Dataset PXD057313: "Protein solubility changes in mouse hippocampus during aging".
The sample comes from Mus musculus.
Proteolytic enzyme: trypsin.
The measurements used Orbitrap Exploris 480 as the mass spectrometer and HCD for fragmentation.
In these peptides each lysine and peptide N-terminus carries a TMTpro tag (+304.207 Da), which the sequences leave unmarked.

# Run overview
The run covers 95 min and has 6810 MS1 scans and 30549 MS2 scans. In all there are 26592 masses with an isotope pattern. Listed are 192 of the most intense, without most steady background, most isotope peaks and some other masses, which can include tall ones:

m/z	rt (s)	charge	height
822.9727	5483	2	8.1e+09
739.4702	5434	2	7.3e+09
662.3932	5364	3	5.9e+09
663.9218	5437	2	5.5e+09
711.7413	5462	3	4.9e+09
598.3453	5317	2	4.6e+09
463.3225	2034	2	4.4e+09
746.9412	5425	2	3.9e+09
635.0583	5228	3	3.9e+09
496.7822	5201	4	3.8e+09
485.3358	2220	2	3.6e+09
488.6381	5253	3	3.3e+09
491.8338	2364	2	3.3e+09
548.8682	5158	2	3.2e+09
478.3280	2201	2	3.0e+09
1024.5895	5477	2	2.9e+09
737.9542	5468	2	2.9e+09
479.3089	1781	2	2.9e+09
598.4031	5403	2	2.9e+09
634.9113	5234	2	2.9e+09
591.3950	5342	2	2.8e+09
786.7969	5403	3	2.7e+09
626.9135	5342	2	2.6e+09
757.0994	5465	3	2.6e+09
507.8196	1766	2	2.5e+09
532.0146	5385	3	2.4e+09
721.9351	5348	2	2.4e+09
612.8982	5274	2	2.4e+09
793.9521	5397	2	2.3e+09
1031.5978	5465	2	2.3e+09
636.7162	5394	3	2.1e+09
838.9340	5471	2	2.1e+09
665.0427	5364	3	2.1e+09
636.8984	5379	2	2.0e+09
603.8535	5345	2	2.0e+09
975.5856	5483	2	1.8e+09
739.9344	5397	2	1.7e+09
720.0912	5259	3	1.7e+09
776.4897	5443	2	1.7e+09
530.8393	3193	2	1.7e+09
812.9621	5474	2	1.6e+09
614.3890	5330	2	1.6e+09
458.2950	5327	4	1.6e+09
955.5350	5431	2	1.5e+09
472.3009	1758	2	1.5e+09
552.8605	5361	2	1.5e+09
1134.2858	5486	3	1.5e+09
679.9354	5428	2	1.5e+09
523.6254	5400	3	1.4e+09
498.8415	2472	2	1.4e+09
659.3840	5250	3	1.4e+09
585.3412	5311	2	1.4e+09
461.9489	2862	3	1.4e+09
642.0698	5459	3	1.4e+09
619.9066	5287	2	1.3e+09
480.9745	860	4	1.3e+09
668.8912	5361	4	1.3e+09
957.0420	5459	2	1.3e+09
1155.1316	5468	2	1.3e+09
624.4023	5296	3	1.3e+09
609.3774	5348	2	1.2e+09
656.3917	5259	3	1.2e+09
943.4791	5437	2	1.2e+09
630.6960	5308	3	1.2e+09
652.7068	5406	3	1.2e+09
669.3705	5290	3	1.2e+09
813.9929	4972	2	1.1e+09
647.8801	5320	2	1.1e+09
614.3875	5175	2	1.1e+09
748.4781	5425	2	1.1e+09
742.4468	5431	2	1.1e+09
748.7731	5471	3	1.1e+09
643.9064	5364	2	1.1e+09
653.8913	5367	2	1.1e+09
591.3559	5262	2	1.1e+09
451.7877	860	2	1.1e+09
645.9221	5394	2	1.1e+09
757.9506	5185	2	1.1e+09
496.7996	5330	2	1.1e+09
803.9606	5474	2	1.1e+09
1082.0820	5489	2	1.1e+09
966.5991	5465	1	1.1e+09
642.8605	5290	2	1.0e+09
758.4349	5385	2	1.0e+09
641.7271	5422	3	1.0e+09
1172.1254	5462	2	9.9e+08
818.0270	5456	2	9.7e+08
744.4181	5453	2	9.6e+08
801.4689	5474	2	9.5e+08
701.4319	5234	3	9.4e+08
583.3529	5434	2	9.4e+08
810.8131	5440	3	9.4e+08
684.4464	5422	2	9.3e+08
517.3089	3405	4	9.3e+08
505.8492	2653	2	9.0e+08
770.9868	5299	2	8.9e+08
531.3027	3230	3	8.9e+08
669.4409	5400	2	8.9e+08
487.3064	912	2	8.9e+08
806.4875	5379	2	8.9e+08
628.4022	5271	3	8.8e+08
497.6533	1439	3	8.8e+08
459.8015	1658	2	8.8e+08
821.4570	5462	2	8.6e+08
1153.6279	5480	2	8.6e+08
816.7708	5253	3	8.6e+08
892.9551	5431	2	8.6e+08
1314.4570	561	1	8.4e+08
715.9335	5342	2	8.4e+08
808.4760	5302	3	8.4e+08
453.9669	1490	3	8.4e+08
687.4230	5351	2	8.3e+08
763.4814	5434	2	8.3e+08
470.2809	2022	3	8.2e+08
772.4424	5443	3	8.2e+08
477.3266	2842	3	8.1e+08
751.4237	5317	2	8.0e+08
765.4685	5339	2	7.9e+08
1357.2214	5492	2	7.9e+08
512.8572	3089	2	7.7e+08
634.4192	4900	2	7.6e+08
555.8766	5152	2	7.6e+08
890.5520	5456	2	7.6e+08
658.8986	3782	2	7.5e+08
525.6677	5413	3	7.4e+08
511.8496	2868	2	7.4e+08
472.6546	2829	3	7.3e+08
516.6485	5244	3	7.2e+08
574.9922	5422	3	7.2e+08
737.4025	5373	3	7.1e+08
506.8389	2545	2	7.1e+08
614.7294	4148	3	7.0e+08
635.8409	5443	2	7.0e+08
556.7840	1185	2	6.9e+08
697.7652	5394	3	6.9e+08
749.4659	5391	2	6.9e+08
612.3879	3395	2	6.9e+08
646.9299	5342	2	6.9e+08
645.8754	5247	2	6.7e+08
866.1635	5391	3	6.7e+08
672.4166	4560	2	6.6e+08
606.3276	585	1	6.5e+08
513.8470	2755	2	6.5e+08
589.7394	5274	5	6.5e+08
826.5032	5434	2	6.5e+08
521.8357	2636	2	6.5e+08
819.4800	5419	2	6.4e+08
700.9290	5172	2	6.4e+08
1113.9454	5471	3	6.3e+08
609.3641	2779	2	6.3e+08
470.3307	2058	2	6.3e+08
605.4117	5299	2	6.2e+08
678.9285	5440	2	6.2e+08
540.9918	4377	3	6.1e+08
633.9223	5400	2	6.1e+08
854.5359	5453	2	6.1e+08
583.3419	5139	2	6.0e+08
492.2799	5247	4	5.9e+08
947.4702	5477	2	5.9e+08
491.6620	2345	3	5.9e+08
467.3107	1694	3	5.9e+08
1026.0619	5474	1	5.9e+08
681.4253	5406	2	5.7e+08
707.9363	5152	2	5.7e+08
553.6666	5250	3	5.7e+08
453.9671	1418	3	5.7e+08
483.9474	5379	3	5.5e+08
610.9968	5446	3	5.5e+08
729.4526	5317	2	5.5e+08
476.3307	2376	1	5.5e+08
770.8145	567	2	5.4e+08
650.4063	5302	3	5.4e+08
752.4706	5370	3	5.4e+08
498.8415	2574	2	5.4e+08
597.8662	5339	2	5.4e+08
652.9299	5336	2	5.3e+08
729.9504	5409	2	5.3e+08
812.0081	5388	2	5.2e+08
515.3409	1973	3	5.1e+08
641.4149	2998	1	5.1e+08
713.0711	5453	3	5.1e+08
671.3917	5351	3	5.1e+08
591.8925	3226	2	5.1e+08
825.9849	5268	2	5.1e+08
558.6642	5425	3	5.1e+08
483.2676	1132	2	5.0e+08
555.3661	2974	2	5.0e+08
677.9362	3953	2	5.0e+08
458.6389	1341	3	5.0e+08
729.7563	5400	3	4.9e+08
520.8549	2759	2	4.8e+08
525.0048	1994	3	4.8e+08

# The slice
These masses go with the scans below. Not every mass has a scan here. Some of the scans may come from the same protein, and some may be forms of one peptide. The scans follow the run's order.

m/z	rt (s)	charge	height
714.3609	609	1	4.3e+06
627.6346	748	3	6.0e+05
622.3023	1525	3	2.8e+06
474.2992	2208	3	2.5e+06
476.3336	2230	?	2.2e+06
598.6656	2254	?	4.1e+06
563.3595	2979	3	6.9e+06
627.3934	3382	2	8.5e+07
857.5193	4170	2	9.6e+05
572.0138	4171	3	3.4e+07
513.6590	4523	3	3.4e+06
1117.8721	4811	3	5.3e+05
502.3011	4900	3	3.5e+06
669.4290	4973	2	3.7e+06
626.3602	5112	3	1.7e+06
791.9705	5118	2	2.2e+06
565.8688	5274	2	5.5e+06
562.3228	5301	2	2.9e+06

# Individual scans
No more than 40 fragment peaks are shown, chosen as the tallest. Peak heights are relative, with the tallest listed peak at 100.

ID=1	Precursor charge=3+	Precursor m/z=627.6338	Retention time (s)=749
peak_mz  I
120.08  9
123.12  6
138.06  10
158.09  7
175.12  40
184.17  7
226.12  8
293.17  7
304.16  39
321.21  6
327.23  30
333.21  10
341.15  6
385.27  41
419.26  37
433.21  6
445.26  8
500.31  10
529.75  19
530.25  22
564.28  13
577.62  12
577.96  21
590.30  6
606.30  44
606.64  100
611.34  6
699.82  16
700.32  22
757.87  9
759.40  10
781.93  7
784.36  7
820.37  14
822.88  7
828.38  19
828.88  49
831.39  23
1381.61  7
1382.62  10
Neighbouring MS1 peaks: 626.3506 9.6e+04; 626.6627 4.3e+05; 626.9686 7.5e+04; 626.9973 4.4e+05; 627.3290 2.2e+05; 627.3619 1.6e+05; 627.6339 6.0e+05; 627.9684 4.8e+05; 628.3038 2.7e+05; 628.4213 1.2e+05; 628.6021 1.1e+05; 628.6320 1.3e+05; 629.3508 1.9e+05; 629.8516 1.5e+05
Identified fragments: 606.30 (precursor-CH4SO^3); 175.12 (y1); 304.16 (y2); 419.26 (b1); 759.40 (b4); 158.09 (y1-NH3); 433.21 (y3)
Best candidate: NPQDEQERM[+15.9949]EER [very likely]

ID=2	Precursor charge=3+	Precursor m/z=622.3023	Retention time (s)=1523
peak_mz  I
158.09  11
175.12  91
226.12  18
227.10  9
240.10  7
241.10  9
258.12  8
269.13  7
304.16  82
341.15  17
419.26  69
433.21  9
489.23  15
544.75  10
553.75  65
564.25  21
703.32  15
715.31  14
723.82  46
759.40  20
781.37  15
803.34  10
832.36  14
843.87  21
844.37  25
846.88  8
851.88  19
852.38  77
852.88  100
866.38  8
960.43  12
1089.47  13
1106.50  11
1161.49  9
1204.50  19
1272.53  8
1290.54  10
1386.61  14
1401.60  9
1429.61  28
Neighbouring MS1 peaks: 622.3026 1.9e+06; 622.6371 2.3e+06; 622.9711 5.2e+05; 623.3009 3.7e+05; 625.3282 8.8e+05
Relative to scan 1, this peptide measures about 15.99 Da lighter. The peaks in common include scan 1's b1, b4, y1, y2 and y3.
Identified fragments: 175.12 (y1); 304.16 (y2); 419.26 (b1); 553.75 (y8^2); 723.82 (y11^2); 1429.61 (y11-NH3); 564.25 (y4); 759.40 (b4); 1204.50 (y9-NH3); 226.12 (internal PQ); 341.15 (internal PQD); 703.32 (y5-NH3); 781.37 (b10^2); 489.23 (y7^2); 832.36 (y6-NH3); 715.31 (y11-NH3^2); 1089.47 (y8-NH3); 960.43 (y7-NH3); 1106.50 (y8); 158.09 (y1-NH3); 544.75 (y8-H2O^2); 433.21 (y3)
Best candidate: NPQDEQERMEER [near certain]

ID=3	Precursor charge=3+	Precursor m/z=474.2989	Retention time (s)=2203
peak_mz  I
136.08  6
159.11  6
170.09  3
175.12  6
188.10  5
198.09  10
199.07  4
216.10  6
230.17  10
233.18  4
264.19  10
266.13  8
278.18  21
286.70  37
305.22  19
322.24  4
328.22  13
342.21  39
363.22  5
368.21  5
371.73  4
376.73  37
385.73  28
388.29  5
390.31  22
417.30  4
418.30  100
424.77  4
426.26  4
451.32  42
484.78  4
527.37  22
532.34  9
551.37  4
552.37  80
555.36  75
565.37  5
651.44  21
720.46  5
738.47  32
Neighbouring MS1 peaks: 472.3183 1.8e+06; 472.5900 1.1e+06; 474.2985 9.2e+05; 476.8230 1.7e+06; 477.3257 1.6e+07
Identified fragments: 418.30 (b1); 552.37 (y2); 555.36 (b2); 451.32 (y1); 342.21 (b3^2); 376.73 (b4-H2O^2); 738.47 (y4); 385.73 (b4^2); 527.37 (a2); 390.31 (a1); 278.18 (b2^2); 651.44 (y3); 305.22 (intact tag); 198.09 (internal QS-H2O); 266.13 (internal HQ); 216.10 (internal QS); 188.10 (internal QS-CO); 720.46 (y4-H2O); 426.26 (b5-H2O^2); 424.77 (y5-H2O^2)
Best candidate: LHQSVTK [near certain]

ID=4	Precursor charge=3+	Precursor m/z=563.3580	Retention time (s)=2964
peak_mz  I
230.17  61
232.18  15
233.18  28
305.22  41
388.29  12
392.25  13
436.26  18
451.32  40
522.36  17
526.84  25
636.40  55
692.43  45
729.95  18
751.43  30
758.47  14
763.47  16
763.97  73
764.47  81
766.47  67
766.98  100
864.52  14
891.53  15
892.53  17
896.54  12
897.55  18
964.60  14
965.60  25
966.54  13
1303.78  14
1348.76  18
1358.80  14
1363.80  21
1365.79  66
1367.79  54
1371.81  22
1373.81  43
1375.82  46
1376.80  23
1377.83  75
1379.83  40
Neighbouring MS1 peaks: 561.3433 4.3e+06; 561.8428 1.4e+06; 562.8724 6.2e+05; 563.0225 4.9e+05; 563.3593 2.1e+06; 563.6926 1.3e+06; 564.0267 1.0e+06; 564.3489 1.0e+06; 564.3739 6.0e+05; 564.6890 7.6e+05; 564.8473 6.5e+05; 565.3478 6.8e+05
Identified fragments: 636.40 (y3); 305.22 (intact tag); 451.32 (y1); 751.43 (y4); 526.84 (b4^2); 522.36 (y2); 864.52 (y5); 392.25 (b1)
Best candidate: SKIDNAK [very likely]

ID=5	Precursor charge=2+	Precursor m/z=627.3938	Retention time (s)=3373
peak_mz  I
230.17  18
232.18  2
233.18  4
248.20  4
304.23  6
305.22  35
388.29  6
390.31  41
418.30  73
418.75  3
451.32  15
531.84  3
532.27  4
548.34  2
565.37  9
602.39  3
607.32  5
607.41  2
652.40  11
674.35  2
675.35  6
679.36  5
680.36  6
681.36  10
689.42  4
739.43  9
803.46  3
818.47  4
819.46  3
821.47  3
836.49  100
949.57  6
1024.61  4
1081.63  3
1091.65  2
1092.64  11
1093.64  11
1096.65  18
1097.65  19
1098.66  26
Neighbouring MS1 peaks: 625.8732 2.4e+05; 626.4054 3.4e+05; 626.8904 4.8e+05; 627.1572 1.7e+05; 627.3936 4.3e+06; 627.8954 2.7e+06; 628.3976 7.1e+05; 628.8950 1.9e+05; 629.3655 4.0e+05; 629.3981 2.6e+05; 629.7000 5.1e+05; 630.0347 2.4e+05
Identified fragments: 836.49 (y6); 418.30 (b1); 390.31 (a1); 305.22 (intact tag); 451.32 (y1); 652.40 (y4); 565.37 (y3); 739.43 (y5); 689.42 (b4); 818.47 (y6-H2O); 819.46 (y6-NH3); 803.46 (b6); 602.39 (b3); 418.75 (y6^2); 548.34 (y3-NH3)
Best candidate: IPSSGGK [near certain]

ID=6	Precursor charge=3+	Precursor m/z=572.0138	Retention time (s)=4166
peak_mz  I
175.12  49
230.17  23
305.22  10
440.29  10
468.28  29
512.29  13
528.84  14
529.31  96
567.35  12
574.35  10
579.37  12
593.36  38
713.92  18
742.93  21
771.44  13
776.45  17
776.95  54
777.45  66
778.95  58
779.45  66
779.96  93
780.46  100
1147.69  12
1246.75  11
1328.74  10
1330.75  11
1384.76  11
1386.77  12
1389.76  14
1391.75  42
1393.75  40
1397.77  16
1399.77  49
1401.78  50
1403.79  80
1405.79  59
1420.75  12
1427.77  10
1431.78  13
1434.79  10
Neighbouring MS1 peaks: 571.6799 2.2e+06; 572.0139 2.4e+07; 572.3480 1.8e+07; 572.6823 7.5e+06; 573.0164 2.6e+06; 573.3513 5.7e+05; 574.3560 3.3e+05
Identified fragments: 529.31 (y5); 175.12 (y1); 593.36 (b5^2); 468.28 (b1); 713.92 (b8^2); 528.84 (b4^2); 512.29 (y5-NH3); 1147.69 (y8); 567.35 (b2); 1246.75 (y9); 440.29 (a1); 574.35 (y8^2); 305.22 (intact tag)
Best candidate: YVGKEPSGLR [near certain]

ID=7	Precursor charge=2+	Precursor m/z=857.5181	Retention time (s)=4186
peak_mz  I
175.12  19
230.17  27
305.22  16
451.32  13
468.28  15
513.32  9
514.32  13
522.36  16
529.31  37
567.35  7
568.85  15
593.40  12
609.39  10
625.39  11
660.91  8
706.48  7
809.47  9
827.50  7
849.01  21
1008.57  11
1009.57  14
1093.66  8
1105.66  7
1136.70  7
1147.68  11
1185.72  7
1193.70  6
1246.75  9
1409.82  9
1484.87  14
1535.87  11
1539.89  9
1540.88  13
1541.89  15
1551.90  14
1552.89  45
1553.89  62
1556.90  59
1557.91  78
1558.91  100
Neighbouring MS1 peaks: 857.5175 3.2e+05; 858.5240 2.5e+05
Same neutral mass as scan 6, at another charge and at about the same time. Shared peaks include that scan's b1, b2, y1, y5, y8 and y9.
Identified fragments: 529.31 (y5); 849.01 (precursor-NH3^2); 175.12 (y1); 305.22 (intact tag); 468.28 (b1); 1147.68 (y8); 1246.75 (y9); 1185.72 (b5); 567.35 (b2)
Best candidate: YVGKEPSGLR [very likely]

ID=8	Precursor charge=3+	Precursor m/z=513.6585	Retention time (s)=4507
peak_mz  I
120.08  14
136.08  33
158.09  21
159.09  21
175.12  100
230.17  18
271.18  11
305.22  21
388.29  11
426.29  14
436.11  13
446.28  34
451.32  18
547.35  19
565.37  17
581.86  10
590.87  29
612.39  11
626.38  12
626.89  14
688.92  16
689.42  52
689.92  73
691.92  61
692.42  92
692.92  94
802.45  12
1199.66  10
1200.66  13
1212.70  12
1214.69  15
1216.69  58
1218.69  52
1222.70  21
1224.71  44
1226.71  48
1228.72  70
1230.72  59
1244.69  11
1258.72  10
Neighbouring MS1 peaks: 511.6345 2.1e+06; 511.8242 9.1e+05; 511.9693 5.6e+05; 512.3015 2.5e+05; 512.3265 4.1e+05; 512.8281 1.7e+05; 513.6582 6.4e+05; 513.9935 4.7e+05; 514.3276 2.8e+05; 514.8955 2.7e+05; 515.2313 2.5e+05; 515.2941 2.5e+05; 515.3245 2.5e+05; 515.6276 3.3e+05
Identified fragments: 175.12 (y1); 446.28 (y4); 590.87 (b5^2); 305.22 (intact tag); 158.09 (y1-NH3); 547.35 (b4^2); 626.89 (b6^2 M+1); 426.29 (b2^2); 626.38 (b6^2); 802.45 (y7); 271.18 (y2-NH3); 581.86 (b5-H2O^2)
Best candidate: KNLESALR [near certain]

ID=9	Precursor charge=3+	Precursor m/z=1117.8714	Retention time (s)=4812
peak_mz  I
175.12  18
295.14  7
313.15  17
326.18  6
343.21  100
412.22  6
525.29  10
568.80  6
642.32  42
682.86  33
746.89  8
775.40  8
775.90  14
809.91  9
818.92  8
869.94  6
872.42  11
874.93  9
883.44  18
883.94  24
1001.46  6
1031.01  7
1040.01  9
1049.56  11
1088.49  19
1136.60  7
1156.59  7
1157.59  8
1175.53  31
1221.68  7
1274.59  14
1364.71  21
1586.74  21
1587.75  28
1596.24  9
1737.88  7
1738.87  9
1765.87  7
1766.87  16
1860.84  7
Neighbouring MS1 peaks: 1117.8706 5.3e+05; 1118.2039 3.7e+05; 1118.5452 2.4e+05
Identified fragments: 343.21 (y3); 642.32 (y6); 682.86 (b10^2); 1175.53 (y11); 1587.75 (y15 M+1); 883.94 (b14^2 M+1); 1364.71 (b10); 1586.74 (y15); 1088.49 (y10); 883.44 (b14^2); 175.12 (y1); 313.15 (y6-NH3^2); 1274.59 (y12); 775.90 (b12^2 M+1); 872.42 (y8); 1049.56 (b7); 525.29 (b7^2); 1738.87 (a14 M+1); 809.91 (b13-H2O^2); 874.93 (b14-NH3^2); 775.40 (b12^2); 746.89 (b11^2); 818.92 (b13^2); 1031.01 (b17-NH3^2); 1136.60 (b8); 1765.87 (b14); 1737.88 (a14); 568.80 (b8^2); 326.18 (y3-NH3); 1001.46 (y9); 412.22 (internal PSQV)
Best candidate: RAASETESLDQGSEPSQVSSETEPSDPAR [near certain]

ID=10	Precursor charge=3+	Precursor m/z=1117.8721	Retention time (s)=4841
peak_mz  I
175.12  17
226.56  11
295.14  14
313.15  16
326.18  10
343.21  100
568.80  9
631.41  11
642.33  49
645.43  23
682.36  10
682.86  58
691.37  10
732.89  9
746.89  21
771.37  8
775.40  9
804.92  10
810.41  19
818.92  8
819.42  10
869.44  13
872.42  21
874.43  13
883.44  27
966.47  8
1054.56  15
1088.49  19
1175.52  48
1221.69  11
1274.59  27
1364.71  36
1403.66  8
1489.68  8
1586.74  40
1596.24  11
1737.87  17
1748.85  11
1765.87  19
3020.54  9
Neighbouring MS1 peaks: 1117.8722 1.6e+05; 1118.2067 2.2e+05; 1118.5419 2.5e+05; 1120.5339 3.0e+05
The same precursor as scan 9 and at about the same time. Recurring here: that scan's y1, y3, y6, y8, y10, y11, y12 and y15.
Identified fragments: 343.21 (y3); 682.86 (b10^2); 642.33 (y6); 1175.52 (y11); 1586.74 (y15); 1364.71 (b10); 883.44 (b14^2); 1274.59 (y12); 872.42 (y8); 746.89 (b11^2); 1765.87 (b14); 810.41 (b13-NH3^2); 1088.49 (y10); 175.12 (y1); 1737.87 (a14); 313.15 (y6-NH3^2); 874.43 (b14-H2O^2); 1748.85 (b14-NH3); 326.18 (y3-NH3); 819.42 (b13^2 M+1); 568.80 (b8^2); 775.40 (b12^2); 966.47 (b16-H2O^2); 818.92 (b13^2); 1489.68 (y14); 771.37 (y7)
Best candidate: RAASETESLDQGSEPSQVSSETEPSDPAR [near certain]

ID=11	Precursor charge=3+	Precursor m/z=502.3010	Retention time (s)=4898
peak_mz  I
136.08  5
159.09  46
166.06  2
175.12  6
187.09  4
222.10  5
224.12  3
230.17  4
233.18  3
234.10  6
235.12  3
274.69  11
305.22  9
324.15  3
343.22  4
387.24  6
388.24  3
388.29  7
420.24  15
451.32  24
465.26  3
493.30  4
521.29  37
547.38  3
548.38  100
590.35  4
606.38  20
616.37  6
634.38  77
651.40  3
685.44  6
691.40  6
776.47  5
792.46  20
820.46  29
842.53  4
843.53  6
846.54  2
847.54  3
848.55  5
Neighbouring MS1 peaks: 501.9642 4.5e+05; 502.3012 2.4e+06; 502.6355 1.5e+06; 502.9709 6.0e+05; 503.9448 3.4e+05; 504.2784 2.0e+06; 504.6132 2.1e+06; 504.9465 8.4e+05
Identified fragments: 548.38 (y2); 634.38 (b3); 159.09 (immonium W); 521.29 (b2); 820.46 (b4); 451.32 (y1); 792.46 (a4); 606.38 (a3); 420.24 (b1); 274.69 (y2^2); 305.22 (intact tag); 685.44 (y3); 616.37 (b3-H2O); 493.30 (a2); 343.22 (y3^2); 324.15 (internal WH); 235.12 (internal HP)
Best candidate: DTLWHPK [near certain]

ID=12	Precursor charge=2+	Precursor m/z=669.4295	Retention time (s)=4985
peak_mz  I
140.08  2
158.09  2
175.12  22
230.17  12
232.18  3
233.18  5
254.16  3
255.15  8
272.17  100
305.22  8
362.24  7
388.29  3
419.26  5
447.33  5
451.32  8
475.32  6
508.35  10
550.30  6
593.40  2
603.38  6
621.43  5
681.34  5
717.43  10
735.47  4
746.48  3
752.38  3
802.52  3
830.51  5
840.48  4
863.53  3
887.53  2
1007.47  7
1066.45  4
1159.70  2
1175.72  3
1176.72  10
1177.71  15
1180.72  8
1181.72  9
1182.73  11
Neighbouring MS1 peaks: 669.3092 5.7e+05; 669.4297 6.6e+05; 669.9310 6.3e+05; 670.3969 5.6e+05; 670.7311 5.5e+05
Identified fragments: 717.43 (b4); 508.35 (y2); 305.22 (intact tag); 451.32 (y1); 362.24 (b1); 603.38 (b3); 475.32 (b2); 830.51 (b5); 621.43 (y3); 447.33 (a2); 735.47 (y4); 863.53 (y5); 802.52 (a5); 887.53 (b6)
Best candidate: GIQNLGK [near certain]

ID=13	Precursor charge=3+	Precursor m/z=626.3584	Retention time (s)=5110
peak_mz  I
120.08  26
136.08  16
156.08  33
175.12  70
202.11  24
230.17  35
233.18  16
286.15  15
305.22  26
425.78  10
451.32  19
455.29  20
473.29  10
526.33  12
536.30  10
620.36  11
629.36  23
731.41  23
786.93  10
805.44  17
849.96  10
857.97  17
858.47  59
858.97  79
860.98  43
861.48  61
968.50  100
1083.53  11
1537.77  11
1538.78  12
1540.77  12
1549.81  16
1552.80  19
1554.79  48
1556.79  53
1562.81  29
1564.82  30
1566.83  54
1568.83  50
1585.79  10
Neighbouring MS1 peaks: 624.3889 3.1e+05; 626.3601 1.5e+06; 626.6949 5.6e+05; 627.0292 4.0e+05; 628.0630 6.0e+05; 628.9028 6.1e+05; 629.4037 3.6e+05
Identified fragments: 968.50 (y8); 175.12 (y1); 120.08 (immonium F); 305.22 (intact tag); 629.36 (b6^2); 731.41 (b8^2); 455.29 (b3^2); 805.44 (y7); 136.08 (immonium Y); 286.15 (y2-NH3); 1083.53 (y9); 620.36 (y5); 473.29 (y4)
Best candidate: GKDYGQFGLQR [near certain]

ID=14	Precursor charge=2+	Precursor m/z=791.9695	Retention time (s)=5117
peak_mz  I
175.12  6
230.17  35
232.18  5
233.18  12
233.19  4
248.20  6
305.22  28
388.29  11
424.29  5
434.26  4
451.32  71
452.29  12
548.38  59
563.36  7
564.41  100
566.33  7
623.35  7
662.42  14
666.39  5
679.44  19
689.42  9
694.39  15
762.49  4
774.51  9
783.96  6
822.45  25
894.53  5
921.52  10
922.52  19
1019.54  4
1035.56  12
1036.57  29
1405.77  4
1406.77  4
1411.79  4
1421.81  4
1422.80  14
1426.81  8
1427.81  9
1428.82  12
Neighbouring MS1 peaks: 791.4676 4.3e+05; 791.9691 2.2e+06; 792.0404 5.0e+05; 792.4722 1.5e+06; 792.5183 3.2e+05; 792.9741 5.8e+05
Identified fragments: 451.32 (y1); 548.38 (y2); 305.22 (intact tag); 822.45 (b5); 694.39 (b4); 662.42 (y3); 1035.56 (b7); 452.29 (b1); 921.52 (b6); 566.33 (b2); 623.35 (b3); 424.29 (a1); 666.39 (a4)
Best candidate: FNGAQVNPK [near certain]

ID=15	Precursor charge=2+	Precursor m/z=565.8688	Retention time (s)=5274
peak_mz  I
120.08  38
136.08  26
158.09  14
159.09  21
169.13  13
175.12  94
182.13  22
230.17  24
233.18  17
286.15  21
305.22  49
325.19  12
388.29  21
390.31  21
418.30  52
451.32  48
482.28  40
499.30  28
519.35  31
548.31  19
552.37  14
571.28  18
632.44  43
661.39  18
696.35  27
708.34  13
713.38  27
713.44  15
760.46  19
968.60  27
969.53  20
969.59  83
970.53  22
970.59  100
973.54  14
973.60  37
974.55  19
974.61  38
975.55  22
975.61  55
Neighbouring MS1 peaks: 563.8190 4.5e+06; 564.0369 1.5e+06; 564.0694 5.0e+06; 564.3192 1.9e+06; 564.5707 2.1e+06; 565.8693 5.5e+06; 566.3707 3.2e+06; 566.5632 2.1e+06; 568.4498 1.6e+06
Identified fragments: 175.12 (y1); 418.30 (b1); 305.22 (intact tag); 632.44 (b3); 482.28 (y4-NH3); 519.35 (b2); 499.30 (y4); 390.31 (a1); 286.15 (y2-NH3); 713.44 (y6); 158.09 (y1-NH3); 325.19 (internal PVQ)
Best candidate: LTIPVQR [very likely]

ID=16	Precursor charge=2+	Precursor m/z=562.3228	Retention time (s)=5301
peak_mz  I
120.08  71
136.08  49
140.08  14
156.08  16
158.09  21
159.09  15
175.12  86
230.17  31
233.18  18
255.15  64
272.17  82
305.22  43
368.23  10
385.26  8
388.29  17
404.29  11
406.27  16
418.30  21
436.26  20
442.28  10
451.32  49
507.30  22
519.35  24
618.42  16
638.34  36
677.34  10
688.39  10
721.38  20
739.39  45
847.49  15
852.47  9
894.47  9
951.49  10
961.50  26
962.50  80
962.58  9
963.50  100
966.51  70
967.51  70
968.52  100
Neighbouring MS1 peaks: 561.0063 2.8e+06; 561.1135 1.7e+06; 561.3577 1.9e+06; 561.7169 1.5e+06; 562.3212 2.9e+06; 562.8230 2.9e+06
Identified fragments: 175.12 (y1); 272.17 (y2); 255.15 (y2-NH3); 739.39 (b4); 305.22 (intact tag); 638.34 (b3); 507.30 (b2); 158.09 (y1-NH3); 436.26 (b1); 721.38 (b4-H2O); 688.39 (y6); 368.23 (y3-NH3); 852.47 (b5); 385.26 (y3)
Best candidate: MAMTLPR [near certain]

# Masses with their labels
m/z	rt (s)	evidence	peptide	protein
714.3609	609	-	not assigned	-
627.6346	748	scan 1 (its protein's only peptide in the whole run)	NPQDEQERM[+15.9949]EER	Ank2 (rests on one peptide)
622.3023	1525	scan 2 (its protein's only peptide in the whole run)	NPQDEQERMEER	Ank2 (rests on one peptide)
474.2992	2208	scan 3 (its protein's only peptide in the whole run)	LHQSVTK	Cog5 (rests on one peptide)
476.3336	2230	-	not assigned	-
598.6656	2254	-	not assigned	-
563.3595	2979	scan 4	SKIDNAK	Dync1h1
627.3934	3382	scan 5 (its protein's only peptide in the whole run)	IPSSGGK	Olfr367 (rests on one peptide)
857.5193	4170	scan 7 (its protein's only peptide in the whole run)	YVGKEPSGLR	Gls (rests on one peptide)
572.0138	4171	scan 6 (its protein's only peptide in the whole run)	YVGKEPSGLR	Gls (rests on one peptide)
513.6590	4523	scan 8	KNLESALR	Dync1h1
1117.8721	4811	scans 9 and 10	RAASETESLDQGSEPSQVSSETEPSDPAR	Hecw2
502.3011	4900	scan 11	DTLWHPK	Erbin
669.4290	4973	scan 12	GIQNLGK	Sacs
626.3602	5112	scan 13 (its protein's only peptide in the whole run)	GKDYGQFGLQR	Csmd3 (rests on one peptide)
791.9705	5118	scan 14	FNGAQVNPK	Sacs
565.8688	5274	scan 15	LTIPVQR	Hecw2
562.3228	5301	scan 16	MAMTLPR	Abl2

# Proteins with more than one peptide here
- Scans 4 and 8: 2 peptides of Cytoplasmic dynein 1 heavy chain 1 (Dync1h1, Q9JHU4). These scans cover residues 1826-1832 and 3619-3626 of its 4644 residues.
- Scans 9, 10 and 15: 2 peptides of E3 ubiquitin-protein ligase HECW2 (Hecw2, Q6I6G8). These scans cover residues 281-287 and 593-621 of its 1578 residues.
- Scans 12 and 14: 2 peptides of Sacsin (Sacs, Q9JLC8). These scans cover residues 2605-2611 and 3684-3692 of its 4582 residues.